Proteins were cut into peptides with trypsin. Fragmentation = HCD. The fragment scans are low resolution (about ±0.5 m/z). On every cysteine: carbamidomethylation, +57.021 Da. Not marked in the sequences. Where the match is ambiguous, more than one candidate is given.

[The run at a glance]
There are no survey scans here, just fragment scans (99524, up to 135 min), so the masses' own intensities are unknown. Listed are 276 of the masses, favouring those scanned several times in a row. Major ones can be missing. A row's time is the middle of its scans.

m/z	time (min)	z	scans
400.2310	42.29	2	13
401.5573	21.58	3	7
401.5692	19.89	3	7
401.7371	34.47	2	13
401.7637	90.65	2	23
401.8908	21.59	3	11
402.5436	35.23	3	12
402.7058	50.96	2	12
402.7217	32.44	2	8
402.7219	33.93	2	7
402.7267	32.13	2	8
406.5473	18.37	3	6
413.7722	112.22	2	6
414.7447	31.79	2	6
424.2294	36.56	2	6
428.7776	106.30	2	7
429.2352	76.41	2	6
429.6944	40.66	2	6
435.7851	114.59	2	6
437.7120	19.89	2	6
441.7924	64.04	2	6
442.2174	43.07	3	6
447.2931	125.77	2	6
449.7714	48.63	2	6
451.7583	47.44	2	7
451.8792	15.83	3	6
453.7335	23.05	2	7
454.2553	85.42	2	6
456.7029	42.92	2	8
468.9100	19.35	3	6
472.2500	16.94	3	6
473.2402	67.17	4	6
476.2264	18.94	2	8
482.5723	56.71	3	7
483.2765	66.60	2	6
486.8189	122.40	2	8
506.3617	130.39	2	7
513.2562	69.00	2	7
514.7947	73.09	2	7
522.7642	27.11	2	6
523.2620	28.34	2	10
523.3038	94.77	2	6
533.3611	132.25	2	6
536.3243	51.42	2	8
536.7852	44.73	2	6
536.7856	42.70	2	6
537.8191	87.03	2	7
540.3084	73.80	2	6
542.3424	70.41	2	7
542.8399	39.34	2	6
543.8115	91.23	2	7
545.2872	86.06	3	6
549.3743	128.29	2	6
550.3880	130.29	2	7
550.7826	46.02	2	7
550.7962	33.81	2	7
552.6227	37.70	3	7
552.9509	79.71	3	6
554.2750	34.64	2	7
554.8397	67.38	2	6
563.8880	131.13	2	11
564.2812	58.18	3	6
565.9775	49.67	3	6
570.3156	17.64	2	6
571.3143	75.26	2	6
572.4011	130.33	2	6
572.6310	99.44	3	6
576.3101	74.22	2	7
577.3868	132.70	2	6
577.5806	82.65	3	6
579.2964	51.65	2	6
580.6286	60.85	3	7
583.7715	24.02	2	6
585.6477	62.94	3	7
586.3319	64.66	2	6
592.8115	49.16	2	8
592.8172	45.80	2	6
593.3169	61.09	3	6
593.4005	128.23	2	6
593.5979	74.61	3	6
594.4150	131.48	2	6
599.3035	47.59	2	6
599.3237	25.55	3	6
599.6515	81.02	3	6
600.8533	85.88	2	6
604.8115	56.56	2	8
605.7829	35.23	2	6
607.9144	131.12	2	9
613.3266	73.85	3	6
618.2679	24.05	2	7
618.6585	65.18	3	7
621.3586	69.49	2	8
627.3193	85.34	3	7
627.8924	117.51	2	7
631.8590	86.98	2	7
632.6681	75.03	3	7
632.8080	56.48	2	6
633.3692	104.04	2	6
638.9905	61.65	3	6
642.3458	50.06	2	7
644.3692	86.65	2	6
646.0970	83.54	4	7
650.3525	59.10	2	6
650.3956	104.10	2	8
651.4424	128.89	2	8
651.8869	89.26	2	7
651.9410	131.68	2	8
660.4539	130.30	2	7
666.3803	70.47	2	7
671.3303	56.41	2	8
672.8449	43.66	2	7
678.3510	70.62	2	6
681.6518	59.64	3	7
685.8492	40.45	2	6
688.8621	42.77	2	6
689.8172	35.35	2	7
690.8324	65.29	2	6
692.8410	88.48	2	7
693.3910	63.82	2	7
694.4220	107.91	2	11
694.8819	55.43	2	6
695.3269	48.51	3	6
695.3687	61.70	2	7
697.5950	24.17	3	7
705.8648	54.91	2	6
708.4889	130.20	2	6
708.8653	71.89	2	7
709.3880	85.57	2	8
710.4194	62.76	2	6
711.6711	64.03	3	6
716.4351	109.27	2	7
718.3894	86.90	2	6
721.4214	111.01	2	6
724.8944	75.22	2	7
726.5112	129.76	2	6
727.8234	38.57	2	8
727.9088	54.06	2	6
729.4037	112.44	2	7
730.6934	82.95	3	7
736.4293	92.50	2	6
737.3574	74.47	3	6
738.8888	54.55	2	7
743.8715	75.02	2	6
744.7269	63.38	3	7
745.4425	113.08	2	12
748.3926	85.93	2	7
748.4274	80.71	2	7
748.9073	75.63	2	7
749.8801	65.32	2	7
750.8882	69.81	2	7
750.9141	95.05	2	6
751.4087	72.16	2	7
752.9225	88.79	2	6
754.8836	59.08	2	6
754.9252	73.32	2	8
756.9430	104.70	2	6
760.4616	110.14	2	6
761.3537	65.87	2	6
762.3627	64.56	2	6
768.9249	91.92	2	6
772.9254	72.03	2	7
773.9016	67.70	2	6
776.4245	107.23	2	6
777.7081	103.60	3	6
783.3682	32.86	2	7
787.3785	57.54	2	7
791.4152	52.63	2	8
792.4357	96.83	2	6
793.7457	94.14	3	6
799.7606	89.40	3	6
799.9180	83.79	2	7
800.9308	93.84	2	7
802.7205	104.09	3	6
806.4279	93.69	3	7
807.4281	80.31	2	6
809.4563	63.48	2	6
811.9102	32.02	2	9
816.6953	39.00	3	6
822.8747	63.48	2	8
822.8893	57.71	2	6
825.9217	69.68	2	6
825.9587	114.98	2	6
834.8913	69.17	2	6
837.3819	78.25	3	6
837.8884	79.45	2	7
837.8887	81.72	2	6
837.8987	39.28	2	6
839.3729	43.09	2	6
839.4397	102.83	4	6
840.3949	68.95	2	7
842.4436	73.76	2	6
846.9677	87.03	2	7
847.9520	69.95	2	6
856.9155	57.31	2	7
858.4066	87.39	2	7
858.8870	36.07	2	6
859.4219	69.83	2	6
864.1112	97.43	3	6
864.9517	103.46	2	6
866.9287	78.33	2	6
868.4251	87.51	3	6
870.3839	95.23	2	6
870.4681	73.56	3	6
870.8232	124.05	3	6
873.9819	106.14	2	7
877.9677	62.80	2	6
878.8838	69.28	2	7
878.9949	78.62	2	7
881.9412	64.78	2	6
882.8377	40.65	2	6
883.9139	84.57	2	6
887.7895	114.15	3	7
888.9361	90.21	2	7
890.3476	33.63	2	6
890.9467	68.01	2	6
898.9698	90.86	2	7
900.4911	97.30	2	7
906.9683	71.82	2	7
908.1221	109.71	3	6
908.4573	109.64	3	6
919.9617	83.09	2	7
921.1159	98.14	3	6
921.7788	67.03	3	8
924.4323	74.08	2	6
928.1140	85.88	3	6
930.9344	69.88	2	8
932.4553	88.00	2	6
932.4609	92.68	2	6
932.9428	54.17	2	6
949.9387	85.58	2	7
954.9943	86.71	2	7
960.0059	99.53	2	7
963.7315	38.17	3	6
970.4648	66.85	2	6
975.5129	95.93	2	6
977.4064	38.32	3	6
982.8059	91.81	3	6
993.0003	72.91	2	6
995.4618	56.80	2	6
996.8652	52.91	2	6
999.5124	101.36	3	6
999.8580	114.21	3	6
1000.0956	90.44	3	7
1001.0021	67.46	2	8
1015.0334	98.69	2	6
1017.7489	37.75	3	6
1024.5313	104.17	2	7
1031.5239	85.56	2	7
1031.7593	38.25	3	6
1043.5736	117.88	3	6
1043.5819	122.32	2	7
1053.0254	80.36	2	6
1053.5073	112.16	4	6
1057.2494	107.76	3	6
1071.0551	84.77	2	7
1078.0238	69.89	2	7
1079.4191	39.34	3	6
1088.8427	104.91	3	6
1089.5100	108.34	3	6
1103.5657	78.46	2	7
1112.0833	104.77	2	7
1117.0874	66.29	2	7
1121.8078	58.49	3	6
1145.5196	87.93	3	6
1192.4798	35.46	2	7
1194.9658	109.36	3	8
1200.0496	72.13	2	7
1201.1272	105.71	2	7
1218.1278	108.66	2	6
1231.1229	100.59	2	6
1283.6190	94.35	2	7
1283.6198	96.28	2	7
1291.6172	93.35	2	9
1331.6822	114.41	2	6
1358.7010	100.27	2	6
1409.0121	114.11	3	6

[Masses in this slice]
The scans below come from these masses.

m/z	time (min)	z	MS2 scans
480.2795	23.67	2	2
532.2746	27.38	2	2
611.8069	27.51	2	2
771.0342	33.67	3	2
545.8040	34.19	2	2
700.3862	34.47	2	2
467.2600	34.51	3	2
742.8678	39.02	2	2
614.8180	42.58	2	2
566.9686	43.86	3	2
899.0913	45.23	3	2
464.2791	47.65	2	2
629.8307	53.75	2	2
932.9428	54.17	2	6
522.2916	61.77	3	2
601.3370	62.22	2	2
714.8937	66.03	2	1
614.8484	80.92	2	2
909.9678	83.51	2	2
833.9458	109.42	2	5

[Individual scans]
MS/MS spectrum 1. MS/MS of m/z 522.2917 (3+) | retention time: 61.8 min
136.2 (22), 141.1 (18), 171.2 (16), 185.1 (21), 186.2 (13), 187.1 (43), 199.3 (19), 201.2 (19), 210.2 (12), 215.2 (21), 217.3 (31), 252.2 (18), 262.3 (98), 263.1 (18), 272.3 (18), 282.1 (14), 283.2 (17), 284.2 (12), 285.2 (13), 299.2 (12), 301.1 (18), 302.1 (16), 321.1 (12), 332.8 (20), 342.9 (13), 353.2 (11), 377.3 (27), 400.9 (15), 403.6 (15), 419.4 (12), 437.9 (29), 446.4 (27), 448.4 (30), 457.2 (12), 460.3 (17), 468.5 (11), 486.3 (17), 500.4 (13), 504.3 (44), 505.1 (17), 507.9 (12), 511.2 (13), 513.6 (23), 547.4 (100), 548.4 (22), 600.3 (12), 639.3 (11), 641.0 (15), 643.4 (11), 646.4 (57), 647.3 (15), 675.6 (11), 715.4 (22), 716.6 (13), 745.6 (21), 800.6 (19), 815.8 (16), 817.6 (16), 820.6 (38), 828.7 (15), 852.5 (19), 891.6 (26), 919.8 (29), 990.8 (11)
Interpreted peaks: nothing assigned
Putative peptide: not identified

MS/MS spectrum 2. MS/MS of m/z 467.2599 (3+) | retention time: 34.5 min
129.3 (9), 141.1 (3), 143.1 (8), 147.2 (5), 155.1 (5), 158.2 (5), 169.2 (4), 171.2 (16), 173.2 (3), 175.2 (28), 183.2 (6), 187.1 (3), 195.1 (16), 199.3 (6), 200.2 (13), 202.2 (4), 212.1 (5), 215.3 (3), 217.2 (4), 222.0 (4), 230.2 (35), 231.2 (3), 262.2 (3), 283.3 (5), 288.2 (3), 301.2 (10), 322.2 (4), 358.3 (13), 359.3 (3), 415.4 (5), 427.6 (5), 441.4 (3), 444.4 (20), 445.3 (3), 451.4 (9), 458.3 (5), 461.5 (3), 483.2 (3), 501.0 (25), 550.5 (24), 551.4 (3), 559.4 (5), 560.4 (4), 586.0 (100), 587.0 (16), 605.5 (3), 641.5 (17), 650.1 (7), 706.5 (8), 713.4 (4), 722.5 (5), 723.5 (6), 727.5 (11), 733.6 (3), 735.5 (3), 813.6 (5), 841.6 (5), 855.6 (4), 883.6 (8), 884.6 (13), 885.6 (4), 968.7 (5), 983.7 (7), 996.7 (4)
Interpreted peaks:
175.2  y(1) +R
288.2  y(2) +I
444.4  y(4) +GV
559.4  y(5) +D
358.3  y(6)++ +R
451.4  y(8)++ +AD
501.0  y(9)++ +V
550.5  y(10)++ +V
586.0  y(11)++ +A
650.1  y(12)++ +Q
230.2  b(2) +TQ
301.2  b(3) +A
841.6  b(8)
158.2  y(1)-NH3
884.6  y(8)-NH3
212.1  b(2)-H2O
283.3  b(3)-H2O
202.2  a(2)
445.3  y(4) isotope
885.6  y(8)-NH3 isotope
Putative peptide: TQAVVADRDGVIR - confident, 99%

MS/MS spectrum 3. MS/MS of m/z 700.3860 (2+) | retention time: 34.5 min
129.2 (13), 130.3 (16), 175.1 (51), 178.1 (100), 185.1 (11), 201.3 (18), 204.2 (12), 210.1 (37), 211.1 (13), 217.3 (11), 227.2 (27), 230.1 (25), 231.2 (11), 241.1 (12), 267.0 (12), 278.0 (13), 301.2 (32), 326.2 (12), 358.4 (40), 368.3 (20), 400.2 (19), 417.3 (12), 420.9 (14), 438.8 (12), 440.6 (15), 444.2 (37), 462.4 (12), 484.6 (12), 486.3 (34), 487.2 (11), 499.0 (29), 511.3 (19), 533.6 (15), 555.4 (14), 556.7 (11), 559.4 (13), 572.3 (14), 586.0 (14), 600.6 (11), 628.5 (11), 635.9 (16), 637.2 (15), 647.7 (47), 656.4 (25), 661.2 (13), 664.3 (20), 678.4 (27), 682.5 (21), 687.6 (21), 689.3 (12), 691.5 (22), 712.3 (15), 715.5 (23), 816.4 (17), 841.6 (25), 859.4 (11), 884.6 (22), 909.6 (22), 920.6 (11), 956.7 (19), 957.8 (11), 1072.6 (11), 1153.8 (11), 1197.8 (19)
Same neutral mass as scan 2, at another charge and at about the same time. Recurring here: that scan's b(2), b(3), b(8), y(1), y(4), y(5), y(6)++ and y(11)++.
Interpreted peaks:
175.1  y(1) +R
444.2  y(4) +GVI
559.4  y(5) +D
715.5  y(6) +R
358.4  y(6)++
586.0  y(11)++
230.1  b(2) +TQ
301.2  b(3) +A
400.2  b(4) +V
841.6  b(8)
691.5  precursor-H2O++
Putative peptide: TQAVVADRDGVIR - confident, 99%

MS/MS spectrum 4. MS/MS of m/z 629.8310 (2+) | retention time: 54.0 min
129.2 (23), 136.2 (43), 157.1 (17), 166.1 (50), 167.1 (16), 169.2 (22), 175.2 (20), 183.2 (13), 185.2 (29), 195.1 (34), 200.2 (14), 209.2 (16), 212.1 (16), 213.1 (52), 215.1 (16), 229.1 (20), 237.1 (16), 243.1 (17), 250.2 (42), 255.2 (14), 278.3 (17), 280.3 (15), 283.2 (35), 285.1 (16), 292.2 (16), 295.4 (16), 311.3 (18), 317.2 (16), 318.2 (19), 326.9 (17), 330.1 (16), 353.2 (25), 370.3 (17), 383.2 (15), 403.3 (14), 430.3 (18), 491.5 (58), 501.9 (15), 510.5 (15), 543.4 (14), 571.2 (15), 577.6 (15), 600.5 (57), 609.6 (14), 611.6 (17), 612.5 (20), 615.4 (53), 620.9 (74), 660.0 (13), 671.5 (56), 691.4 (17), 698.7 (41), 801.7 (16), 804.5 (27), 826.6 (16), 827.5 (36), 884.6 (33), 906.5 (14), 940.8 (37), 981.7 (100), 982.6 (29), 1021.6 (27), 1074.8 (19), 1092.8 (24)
Interpreted peaks:
175.2  y(1) +R
430.3  y(4) +PSA
543.4  y(5) +L
600.5  y(6) +G
671.5  y(7) +A
827.5  y(9) +GV
884.6  y(10) +G
981.7  y(11) +P
491.5  y(11)++
278.3  b(2) +NY
250.2  a(2)
620.9  precursor-H2O++
136.2  Imm-Y
982.6  y(11) isotope
Putative peptide: NYPGGVAGLPSAR - confident, 99%

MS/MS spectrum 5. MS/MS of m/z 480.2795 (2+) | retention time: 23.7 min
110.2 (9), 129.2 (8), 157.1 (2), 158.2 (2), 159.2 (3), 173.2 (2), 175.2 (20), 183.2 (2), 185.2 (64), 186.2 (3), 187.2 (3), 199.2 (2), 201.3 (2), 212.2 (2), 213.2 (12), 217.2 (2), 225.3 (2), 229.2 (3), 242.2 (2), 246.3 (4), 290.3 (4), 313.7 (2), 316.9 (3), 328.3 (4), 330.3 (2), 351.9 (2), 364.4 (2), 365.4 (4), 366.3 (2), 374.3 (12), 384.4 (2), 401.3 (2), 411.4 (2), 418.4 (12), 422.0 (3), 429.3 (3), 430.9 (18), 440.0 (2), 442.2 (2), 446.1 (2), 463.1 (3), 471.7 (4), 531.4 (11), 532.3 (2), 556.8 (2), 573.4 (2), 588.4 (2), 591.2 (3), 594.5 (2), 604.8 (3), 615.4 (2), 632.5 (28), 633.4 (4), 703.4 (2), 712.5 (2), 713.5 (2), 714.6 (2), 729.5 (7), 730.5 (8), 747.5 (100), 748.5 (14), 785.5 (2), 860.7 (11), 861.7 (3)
Interpreted peaks:
175.2  y(1) +R
290.3  y(2) +D
418.4  y(3) +K
531.4  y(4) +L
632.5  y(5) +T
316.9  y(5)++
747.5  y(6) +D
374.3  y(6)++
860.7  y(7) +I
430.9  y(7)++
213.2  b(2) +VI
328.3  b(3) +D
429.3  b(4) +T
785.5  b(7) +LKD
729.5  y(6)-H2O
730.5  y(6)-NH3
411.4  b(4)-H2O
185.2  a(2)
532.3  y(4) isotope
633.4  y(5) isotope
748.5  y(6) isotope
861.7  y(7) isotope
Putative peptide: VIDTLKDR - confident, 99%

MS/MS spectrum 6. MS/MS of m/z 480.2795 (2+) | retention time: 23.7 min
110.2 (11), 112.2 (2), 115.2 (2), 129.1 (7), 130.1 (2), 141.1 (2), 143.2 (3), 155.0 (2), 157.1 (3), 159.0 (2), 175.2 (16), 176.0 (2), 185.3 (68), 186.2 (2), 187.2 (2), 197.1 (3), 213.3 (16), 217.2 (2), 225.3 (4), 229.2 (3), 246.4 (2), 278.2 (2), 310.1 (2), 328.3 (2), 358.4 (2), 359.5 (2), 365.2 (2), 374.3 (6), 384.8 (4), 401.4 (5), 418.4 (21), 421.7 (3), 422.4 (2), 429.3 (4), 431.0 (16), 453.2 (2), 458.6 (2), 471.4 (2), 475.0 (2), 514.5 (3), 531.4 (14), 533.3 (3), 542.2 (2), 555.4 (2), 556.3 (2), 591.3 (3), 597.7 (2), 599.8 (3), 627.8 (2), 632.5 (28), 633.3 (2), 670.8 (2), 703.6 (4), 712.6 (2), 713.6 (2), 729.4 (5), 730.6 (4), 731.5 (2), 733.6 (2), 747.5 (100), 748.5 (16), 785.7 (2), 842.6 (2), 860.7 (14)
The same precursor as scan 5 and at about the same time. The peaks in common include that scan's y(1), y(3), y(4), y(5), y(6), y(6)++, y(7) and y(7)++.
Interpreted peaks:
175.2  y(1) +R
418.4  y(3) +KD
531.4  y(4) +L
632.5  y(5) +T
747.5  y(6) +D
374.3  y(6)++
860.7  y(7) +I
431.0  y(7)++
213.3  b(2) +VI
328.3  b(3) +D
429.3  b(4) +T
157.1  y(1)-H2O
729.4  y(6)-H2O
842.6  y(7)-H2O
185.3  a(2)
633.3  y(5) isotope
748.5  y(6) isotope
Putative peptide: VIDTLKDR - confident, 99%

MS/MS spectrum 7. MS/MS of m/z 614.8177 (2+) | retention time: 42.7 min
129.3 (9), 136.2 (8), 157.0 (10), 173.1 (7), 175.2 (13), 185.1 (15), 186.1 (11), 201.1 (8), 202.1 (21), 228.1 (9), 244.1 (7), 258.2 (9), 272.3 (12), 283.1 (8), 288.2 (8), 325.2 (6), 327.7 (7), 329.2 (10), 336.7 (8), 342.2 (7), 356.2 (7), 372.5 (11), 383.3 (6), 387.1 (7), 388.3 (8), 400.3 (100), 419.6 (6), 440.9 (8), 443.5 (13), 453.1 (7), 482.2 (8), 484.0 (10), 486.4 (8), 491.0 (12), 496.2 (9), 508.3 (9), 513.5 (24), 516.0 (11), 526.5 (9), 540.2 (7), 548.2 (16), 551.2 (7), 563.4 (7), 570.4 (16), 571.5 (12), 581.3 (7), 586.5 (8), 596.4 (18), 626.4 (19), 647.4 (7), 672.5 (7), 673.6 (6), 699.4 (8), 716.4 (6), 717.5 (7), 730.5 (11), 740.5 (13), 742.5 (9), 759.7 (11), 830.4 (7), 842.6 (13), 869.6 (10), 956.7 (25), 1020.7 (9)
Interpreted peaks:
175.2  y(1) +R
400.3  y(3) +PQ
513.5  y(4) +I
626.4  y(5) +L
740.5  y(6) +N
869.6  y(7) +E
956.7  y(8) +S
202.1  b(2) +SN
716.4  b(7)
383.3  y(3)-NH3
185.1  b(2)-NH3
342.2  b(4)-H2O
699.4  b(7)-NH3
Putative peptide: SNASENLIPQR - confident, 99%

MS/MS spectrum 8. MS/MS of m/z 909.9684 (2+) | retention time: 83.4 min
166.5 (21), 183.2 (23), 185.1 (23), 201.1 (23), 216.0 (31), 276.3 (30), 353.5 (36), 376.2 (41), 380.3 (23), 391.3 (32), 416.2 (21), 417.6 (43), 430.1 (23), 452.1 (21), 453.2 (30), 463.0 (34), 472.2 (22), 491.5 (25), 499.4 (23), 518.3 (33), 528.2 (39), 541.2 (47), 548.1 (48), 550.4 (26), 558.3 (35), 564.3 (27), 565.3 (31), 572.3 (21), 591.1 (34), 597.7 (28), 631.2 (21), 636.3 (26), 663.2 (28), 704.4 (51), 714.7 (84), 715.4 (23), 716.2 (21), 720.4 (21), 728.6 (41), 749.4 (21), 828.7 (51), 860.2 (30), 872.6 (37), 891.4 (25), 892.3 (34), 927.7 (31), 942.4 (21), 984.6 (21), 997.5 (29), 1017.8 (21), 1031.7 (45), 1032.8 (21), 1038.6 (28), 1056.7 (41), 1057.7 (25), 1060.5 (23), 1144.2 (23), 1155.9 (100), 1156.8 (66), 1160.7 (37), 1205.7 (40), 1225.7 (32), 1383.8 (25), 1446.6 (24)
Interpreted peaks:
276.3  y(2) +TR
391.3  y(3) +D
714.7  y(6) +PIL
828.7  y(7) +N
927.7  y(8) +V
1056.7  y(9) +E
1155.9  y(10) +V
1383.8  y(12) +DI
860.2  y(15)++ +TSM(+15.99)
201.1  b(2) +VT
550.4  b(5) +SM(+15.99)D
663.2  b(6) +I
891.4  b(8) +VE
183.2  b(2)-H2O
1057.7  y(9) isotope
1156.8  y(10) isotope
Putative peptide: VTSM(+15.99)DIVEVNPILDTR selected as M+1 - confident, 99%

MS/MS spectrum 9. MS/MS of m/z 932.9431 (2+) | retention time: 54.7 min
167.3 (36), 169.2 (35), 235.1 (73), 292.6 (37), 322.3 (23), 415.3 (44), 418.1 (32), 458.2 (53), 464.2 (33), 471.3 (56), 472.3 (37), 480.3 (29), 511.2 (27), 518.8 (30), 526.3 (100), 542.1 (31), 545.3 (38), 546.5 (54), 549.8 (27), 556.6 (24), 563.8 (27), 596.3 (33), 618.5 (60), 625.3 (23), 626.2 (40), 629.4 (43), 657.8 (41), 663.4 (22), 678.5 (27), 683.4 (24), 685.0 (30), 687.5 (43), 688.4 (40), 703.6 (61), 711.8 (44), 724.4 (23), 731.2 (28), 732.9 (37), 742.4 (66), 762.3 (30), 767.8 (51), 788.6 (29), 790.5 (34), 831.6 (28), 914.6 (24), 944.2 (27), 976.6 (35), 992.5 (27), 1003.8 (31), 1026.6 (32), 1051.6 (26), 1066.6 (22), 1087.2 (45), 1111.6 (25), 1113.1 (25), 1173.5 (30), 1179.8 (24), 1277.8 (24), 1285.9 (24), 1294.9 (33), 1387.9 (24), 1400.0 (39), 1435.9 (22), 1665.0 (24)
Interpreted peaks: nothing assigned
Putative peptide: none found

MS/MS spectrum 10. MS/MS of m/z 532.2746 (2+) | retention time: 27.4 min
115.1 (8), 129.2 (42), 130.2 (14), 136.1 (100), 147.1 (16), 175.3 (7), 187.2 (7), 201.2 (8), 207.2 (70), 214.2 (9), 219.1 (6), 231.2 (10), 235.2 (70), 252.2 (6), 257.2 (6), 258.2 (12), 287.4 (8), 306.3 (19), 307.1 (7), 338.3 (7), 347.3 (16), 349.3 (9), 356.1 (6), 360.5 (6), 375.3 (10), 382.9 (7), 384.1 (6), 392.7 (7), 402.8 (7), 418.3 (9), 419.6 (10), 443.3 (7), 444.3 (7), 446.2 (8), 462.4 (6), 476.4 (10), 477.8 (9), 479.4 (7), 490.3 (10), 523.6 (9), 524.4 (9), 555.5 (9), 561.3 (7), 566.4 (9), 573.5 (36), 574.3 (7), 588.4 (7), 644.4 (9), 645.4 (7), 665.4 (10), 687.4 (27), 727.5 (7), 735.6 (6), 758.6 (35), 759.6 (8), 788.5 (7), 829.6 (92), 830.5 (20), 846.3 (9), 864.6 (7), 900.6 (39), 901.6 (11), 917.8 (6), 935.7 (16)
Interpreted peaks:
147.1  y(1) +K
347.3  y(3) +TV
476.4  y(4) +E
573.5  y(5) +P
287.4  y(5)++
687.4  y(6) +N
758.6  y(7) +A
829.6  y(8) +A
900.6  y(9) +A
235.2  b(2) +YA
306.3  b(3) +A
588.4  b(6) +ANP
129.2  y(1)-H2O
207.2  a(2)
349.3  a(4)
523.6  precursor-H2O++
574.3  y(5) isotope
759.6  y(7) isotope
830.5  y(8) isotope
901.6  y(9) isotope
Putative peptide: YAAANPETVK - confident, 99%

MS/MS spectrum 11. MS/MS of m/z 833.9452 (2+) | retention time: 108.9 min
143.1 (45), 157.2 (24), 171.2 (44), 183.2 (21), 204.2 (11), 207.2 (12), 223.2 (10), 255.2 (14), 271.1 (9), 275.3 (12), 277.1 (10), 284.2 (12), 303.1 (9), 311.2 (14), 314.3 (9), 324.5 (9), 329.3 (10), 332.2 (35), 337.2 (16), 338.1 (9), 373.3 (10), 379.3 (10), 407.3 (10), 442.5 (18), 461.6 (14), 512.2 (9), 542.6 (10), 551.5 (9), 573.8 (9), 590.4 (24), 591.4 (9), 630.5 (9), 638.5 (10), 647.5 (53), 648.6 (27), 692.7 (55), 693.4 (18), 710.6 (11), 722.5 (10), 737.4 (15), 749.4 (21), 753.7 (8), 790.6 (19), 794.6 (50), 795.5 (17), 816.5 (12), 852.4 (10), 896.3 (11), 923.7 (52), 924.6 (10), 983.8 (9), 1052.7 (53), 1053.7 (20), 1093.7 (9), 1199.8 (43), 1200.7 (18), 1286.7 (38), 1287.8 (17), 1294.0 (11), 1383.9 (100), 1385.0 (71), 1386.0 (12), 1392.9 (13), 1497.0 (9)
Interpreted peaks:
647.5  y(5)
794.6  y(6) +F
923.7  y(7) +E
1052.7  y(8) +E
1199.8  y(9) +F
1286.7  y(10) +S
1383.9  y(11) +P
692.7  y(11)++
1497.0  y(12) +L
171.2  b(2) +AV
284.2  b(3) +L
157.2  y(1)-H2O
630.5  y(5)-NH3
143.1  a(2)
648.6  y(5) isotope
795.5  y(6) isotope
924.6  y(7) isotope
1053.7  y(8) isotope
1200.7  y(9) isotope
1287.8  y(10) isotope
1385.0  y(11) isotope
Putative peptide: AVLPSFEEFPYVIR - confident, 99%

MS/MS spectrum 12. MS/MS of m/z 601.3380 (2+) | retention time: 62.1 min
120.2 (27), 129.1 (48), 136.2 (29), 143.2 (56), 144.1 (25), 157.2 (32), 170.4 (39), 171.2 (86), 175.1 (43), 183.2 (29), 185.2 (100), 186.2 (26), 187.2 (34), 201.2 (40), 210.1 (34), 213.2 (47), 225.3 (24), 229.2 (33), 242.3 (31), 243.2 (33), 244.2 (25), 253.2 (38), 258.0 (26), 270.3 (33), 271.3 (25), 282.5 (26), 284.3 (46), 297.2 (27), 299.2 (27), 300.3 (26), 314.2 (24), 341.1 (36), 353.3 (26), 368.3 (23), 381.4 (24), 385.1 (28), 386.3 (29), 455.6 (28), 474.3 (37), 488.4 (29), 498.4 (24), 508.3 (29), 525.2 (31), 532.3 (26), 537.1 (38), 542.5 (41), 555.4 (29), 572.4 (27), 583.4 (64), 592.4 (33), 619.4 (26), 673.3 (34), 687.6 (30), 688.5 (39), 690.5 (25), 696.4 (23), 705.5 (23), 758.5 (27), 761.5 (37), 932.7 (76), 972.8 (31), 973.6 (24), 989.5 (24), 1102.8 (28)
Interpreted peaks:
175.1  y(1) +R
532.3  y(4) +FPL
619.4  y(5) +S
690.5  y(6) +A
761.5  y(7) +A
381.4  y(7)++
932.7  y(9) +GN
1102.8  y(11) +AV
171.2  b(2) +VA
270.3  b(3) +V
583.4  b(7)
157.2  y(1)-H2O
368.3  y(3)-NH3
143.2  a(2)
242.3  a(3)
299.2  a(4)
555.4  a(7)
592.4  precursor-H2O++
120.2  Imm-F
Putative peptide: VAVGNAASFPLR - confident, 99%

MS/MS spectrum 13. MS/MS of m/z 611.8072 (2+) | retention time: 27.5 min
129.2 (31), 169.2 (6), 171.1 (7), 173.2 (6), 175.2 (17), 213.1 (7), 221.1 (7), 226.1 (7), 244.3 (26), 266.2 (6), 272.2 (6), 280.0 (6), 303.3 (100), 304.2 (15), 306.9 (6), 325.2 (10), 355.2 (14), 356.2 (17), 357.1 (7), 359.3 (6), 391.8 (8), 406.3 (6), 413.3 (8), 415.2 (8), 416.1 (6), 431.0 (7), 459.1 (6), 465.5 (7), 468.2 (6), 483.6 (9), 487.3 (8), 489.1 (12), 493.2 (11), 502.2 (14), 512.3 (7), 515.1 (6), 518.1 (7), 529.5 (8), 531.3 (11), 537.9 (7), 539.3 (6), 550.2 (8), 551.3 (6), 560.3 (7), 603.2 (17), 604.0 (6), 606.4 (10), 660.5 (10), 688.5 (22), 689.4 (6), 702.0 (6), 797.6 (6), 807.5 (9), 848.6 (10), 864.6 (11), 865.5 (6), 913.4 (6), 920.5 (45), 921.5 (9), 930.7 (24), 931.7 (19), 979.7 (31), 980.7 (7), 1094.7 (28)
Interpreted peaks:
175.2  y(1) +R
303.3  y(2) +K
531.3  y(4) +LD
660.5  y(5) +E
807.5  y(6) +F
864.6  y(7) +G
979.7  y(8) +D
1094.7  y(9) +D
244.3  b(2) +KD
359.3  b(3) +D
920.5  b(8)
226.1  b(2)-H2O
603.2  precursor-H2O++
865.5  y(7) isotope
921.5  b(8) isotope
980.7  y(8) isotope
Putative peptide: KDDGFELDKR - confident, 99%

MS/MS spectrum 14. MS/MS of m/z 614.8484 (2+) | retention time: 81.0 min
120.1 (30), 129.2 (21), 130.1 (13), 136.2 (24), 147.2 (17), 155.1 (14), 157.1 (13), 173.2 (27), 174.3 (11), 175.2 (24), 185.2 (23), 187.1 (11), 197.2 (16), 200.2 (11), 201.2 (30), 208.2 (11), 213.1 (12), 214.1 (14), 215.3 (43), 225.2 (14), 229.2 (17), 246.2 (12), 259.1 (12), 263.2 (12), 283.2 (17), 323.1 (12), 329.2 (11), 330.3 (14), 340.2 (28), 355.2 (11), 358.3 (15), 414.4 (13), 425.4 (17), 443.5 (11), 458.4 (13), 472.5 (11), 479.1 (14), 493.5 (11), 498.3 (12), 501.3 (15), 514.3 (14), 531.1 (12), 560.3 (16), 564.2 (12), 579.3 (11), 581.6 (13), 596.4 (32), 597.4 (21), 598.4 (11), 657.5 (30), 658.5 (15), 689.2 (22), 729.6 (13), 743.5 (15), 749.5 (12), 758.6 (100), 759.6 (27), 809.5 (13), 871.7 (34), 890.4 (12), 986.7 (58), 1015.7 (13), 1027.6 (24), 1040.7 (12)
Interpreted peaks:
175.2  y(1) +R
246.2  y(2) +A
472.5  y(4) +LI
657.5  y(6) +NA
758.6  y(7) +T
871.7  y(8) +I
986.7  y(9) +D
358.3  b(3) +EID
229.2  y(2)-NH3
225.2  b(2)-H2O
340.2  b(3)-H2O
215.3  a(2)
330.3  a(3)
658.5  y(6) isotope
759.6  y(7) isotope
Putative peptide: EIDITNALIAR - confident, 99%

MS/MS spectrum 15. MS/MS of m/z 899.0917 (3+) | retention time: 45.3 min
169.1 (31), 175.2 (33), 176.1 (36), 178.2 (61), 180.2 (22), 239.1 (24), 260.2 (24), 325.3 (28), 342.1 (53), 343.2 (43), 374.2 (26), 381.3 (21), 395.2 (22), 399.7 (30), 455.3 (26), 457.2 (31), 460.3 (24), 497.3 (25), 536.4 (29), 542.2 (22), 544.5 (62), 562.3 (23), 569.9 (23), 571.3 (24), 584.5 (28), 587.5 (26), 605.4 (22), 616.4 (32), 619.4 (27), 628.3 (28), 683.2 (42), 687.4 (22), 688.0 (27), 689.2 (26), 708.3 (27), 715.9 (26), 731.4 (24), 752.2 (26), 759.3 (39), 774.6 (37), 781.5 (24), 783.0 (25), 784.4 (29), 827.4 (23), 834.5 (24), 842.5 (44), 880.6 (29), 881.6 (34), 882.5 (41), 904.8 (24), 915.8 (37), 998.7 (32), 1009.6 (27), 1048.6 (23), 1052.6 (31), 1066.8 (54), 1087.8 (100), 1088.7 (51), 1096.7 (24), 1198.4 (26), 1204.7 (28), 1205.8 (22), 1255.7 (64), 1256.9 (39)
Interpreted peaks:
460.3  y(5)
616.4  y(7) +GV
687.4  y(8) +A
774.6  y(9) +S
1087.8  y(12) +PSE
1255.7  y(14) +PA
175.2  b(2) +SS
374.2  b(5) +GAA
1052.6  b(12)
1088.7  y(12) isotope
1256.9  y(14) isotope
Putative peptide: SSGAAPTPANTPSDNAPAPSESAGVANAGK selected as M+1 - probable, 90%

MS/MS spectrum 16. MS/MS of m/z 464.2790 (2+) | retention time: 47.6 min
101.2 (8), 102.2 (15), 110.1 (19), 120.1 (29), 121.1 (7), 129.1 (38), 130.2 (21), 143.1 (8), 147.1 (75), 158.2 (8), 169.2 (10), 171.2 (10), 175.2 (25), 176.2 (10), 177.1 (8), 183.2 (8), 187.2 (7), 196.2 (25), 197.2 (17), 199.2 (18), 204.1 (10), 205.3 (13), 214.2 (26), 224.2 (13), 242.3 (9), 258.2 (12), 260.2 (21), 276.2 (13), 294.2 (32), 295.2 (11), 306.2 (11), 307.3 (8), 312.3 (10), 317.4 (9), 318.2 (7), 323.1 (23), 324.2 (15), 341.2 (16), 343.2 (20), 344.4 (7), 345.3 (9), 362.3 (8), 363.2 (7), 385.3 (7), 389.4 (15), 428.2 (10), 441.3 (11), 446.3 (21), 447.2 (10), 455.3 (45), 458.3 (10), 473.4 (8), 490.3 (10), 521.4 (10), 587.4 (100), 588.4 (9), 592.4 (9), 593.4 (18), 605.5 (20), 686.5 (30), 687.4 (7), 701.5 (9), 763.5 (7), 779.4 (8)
Interpreted peaks:
147.1  y(1) +K
276.2  y(2) +E
389.4  y(3) +L
490.3  y(4) +T
587.4  y(5) +P
294.2  y(5)++
686.5  y(6) +V
242.3  b(2) +QI
341.2  b(3) +V
129.1  y(1)-H2O
258.2  y(2)-H2O
224.2  b(2)-H2O
521.4  b(5)-H2O
763.5  b(7)-H2O
101.2  a(1)
214.2  a(2)
455.3  precursor-H2O++
588.4  y(5) isotope
687.4  y(6) isotope
Putative peptide: QIVPTLEK - confident, 99%

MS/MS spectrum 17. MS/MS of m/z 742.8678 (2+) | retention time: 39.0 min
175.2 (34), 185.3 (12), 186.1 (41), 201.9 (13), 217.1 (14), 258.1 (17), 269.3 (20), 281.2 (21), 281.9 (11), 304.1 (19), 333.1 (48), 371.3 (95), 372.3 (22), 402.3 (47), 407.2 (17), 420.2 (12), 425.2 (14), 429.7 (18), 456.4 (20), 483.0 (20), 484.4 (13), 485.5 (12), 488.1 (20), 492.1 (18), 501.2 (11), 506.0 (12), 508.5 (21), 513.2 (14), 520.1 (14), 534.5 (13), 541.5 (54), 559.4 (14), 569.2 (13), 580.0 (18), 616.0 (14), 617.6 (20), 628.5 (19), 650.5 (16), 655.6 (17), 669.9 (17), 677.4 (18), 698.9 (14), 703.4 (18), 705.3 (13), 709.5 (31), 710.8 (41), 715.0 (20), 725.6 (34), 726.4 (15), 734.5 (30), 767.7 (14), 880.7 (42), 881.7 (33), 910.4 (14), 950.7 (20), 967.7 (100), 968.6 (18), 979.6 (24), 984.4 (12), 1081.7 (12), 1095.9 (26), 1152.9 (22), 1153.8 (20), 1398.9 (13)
Interpreted peaks:
175.2  y(1) +R
371.3  y(3) +PV
484.4  y(4) +L
541.5  y(5) +G
709.5  y(7) +PA
880.7  y(9) +NG
967.7  y(10) +S
1095.9  y(11) +Q
1152.9  y(12) +G
650.5  y(13)++ +M(+15.99)
186.1  b(2) +GQ
333.1  b(3) +M(+15.99)
950.7  y(10)-NH3
501.2  b(5)-NH3
984.4  b(11)-NH3
968.6  y(10) isotope
1153.8  y(12) isotope
Putative peptide: GQM(+15.99)GQSNGPAGLPVR - confident, 99%

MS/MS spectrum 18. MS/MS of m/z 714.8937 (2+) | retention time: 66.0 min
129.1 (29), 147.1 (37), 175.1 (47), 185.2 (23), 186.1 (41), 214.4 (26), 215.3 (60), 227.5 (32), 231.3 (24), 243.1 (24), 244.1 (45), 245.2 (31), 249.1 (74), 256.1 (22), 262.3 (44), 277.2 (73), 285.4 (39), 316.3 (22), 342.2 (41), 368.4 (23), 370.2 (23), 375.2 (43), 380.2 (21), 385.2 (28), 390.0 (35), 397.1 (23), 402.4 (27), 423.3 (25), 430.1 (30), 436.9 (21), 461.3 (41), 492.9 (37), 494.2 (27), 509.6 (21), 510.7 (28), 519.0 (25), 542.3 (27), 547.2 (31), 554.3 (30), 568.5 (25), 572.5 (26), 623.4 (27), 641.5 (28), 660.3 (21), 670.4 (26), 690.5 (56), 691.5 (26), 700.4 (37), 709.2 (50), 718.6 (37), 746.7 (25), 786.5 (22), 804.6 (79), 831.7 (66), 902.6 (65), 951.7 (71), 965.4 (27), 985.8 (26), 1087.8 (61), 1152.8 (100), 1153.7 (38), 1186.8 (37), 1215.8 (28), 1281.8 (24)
Interpreted peaks:
175.1  y(1) +R
262.3  y(2) +S
375.2  y(3) +L
718.6  y(6) +NQT
831.7  y(7) +I
902.6  y(8) +A
1087.8  y(10) +NA
1186.8  y(11) +V
243.1  b(2) +EI
342.2  b(3) +V
1281.8  y(12)-H2O
509.6  b(5)-H2O
215.3  a(2)
Putative peptide: EIVNAAINQTLSR - confident, 99%

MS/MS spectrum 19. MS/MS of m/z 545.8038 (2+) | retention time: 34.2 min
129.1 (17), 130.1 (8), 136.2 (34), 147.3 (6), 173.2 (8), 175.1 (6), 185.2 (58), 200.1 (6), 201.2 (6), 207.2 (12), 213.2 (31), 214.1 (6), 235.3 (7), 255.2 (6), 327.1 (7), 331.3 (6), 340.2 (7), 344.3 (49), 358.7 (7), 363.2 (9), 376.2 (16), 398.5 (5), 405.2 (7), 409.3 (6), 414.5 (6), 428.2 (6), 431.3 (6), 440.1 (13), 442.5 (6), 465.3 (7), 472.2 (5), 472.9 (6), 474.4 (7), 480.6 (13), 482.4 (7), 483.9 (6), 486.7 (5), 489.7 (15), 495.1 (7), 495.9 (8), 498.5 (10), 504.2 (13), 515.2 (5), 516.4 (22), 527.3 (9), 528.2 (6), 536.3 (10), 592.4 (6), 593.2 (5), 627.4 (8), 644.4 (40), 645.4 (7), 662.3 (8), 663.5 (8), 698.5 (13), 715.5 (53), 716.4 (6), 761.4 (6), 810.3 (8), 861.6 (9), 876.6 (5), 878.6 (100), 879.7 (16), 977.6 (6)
Interpreted peaks:
175.1  y(1) +R
331.3  y(3) +GV
516.4  y(5) +GQ
644.4  y(6) +Q
715.5  y(7) +A
878.6  y(8) +Y
440.1  y(8)++
977.6  y(9) +V
489.7  y(9)++
213.2  b(2) +LV
376.2  b(3) +Y
627.4  y(6)-NH3
698.5  y(7)-NH3
185.2  a(2)
136.2  Imm-Y
645.4  y(6) isotope
716.4  y(7) isotope
879.7  y(8) isotope
Putative peptide: LVYAQGQGVR - confident, 99%

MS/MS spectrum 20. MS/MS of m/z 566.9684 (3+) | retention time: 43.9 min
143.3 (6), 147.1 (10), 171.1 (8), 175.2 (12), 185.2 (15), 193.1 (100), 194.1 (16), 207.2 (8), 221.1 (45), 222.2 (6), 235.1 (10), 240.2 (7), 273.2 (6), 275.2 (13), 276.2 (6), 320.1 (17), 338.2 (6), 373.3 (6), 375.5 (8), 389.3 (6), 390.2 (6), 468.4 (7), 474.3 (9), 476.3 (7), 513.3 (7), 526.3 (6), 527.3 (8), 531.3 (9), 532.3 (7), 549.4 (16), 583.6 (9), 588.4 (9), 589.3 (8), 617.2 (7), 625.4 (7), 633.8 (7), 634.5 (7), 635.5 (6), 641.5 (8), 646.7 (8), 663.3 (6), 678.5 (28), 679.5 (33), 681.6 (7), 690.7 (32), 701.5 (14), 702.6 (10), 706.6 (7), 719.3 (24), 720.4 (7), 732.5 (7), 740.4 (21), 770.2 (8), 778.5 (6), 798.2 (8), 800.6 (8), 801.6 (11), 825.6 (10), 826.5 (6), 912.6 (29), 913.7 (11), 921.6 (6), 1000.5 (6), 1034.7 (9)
Interpreted peaks:
147.1  y(1) +K
275.2  y(2) +Q
474.3  y(4) +QA
588.4  y(5) +N
701.5  y(6) +I
800.6  y(7) +V
526.3  y(9)++ +NH
583.6  y(10)++ +N
633.8  y(11)++ +T
690.7  y(12)++ +L
221.1  b(2) +GY
320.1  b(3) +V
193.1  a(2)
Putative peptide: GYVLTNNHVINQAQK - confident, 99%

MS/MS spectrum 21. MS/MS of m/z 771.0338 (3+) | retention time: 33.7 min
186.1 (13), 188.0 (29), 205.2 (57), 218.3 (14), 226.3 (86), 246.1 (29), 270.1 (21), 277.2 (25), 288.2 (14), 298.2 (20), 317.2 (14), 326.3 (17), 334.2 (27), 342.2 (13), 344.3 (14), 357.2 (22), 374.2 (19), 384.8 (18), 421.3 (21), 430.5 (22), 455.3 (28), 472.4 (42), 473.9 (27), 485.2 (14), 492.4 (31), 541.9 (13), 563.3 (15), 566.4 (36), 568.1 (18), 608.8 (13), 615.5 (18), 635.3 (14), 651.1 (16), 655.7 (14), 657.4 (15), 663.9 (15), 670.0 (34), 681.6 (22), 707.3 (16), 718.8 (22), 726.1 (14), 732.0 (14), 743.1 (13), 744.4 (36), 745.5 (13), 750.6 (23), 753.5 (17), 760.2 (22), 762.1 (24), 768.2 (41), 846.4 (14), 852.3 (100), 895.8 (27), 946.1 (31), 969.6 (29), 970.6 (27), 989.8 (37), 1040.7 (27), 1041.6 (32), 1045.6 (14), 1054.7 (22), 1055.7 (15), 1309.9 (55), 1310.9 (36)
Interpreted peaks:
246.1  y(2) +VK
472.4  y(4) +PE
657.4  y(6) +NA
744.4  y(7) +S
969.6  y(9) +PQ
1040.7  y(10) +A
1309.9  y(13) +PGD
655.7  y(13)++
768.2  y(15)++ +PK
852.3  y(17)++ +PA
895.8  y(18)++ +S
946.1  y(19)++ +T
989.8  y(20)++ +S
205.2  b(2) +GM(+15.99)
334.2  b(3) +E
421.3  b(4) +S
455.3  y(4)-NH3
745.5  y(7) isotope
1310.9  y(13) isotope
Putative peptide: GM(+15.99)ESTSPAPKPGDAPQSNAPEVK - confident, 99%

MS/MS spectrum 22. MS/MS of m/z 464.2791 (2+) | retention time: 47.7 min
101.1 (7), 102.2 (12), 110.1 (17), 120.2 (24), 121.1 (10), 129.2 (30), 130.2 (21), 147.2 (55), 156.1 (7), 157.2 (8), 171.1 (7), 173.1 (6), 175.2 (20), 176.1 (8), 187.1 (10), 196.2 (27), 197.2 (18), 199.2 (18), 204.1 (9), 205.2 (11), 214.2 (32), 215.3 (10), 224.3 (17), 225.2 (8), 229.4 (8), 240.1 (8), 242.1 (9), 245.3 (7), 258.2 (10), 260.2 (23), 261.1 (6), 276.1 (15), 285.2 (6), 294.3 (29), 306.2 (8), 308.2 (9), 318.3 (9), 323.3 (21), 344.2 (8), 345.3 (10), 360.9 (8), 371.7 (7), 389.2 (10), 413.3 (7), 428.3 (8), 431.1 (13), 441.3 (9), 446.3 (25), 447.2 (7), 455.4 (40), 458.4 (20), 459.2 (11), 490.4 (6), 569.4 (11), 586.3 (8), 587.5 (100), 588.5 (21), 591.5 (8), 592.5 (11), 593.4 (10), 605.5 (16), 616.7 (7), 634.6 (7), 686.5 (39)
The same precursor as scan 16 and at about the same time. Shared peaks include that scan's b(2), y(1), y(2), y(3), y(4), y(5), y(5)++ and y(6).
Interpreted peaks:
147.2  y(1) +K
276.1  y(2) +E
389.2  y(3) +L
490.4  y(4) +T
587.5  y(5) +P
294.3  y(5)++
686.5  y(6) +V
242.1  b(2) +QI
129.2  y(1)-H2O
258.2  y(2)-H2O
569.4  y(5)-H2O
224.3  b(2)-H2O
323.3  b(3)-H2O
634.6  b(6)-H2O
101.1  a(1)
214.2  a(2)
455.4  precursor-H2O++
588.5  y(5) isotope
Putative peptide: QIVPTLEK - confident, 99%

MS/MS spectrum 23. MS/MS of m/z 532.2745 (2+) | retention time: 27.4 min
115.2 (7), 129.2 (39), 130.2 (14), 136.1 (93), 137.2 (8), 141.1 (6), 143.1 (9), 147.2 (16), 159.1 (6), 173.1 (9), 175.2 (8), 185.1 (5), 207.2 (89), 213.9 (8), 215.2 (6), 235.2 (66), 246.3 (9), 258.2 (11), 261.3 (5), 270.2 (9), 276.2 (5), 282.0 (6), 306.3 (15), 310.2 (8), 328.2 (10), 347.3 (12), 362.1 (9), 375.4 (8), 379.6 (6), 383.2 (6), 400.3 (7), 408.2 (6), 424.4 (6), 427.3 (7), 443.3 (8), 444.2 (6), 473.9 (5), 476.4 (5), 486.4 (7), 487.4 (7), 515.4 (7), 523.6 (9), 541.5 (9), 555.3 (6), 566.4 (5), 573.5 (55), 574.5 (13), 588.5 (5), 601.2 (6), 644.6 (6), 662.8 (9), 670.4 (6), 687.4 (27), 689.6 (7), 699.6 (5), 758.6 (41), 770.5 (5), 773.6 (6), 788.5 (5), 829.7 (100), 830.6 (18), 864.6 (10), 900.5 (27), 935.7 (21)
The same precursor as scan 10 and at about the same time. The peaks in common include that scan's y(1), y(3), y(4), y(5), y(6), y(7), y(8) and y(9).
Interpreted peaks:
147.2  y(1) +K
246.3  y(2) +V
347.3  y(3) +T
476.4  y(4) +E
573.5  y(5) +P
687.4  y(6) +N
758.6  y(7) +A
829.7  y(8) +A
900.5  y(9) +A
235.2  b(2) +YA
306.3  b(3) +A
588.5  b(6) +ANP
129.2  y(1)-H2O
670.4  y(6)-NH3
207.2  a(2)
523.6  precursor-H2O++
574.5  y(5) isotope
830.6  y(8) isotope
Putative peptide: YAAANPETVK - confident, 99%

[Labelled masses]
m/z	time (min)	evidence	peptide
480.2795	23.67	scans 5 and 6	VIDTLKDR
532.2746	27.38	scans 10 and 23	YAAANPETVK
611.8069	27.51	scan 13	KDDGFELDKR
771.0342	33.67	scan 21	GM(+15.99)ESTSPAPKPGDAPQSNAPEVK
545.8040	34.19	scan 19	LVYAQGQGVR
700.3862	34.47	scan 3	TQAVVADRDGVIR
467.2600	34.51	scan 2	TQAVVADRDGVIR
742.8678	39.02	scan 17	GQM(+15.99)GQSNGPAGLPVR
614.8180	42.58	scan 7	SNASENLIPQR
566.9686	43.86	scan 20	GYVLTNNHVINQAQK
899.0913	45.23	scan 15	SSGAAPTPANTPSDNAPAPSESAGVANAGK selected as M+1
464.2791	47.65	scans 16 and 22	QIVPTLEK
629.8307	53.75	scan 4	NYPGGVAGLPSAR
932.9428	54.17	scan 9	no label
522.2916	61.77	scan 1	no label
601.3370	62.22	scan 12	VAVGNAASFPLR
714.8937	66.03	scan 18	EIVNAAINQTLSR
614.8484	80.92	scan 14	EIDITNALIAR
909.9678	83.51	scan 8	VTSM(+15.99)DIVEVNPILDTR selected as M+1
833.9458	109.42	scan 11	AVLPSFEEFPYVIR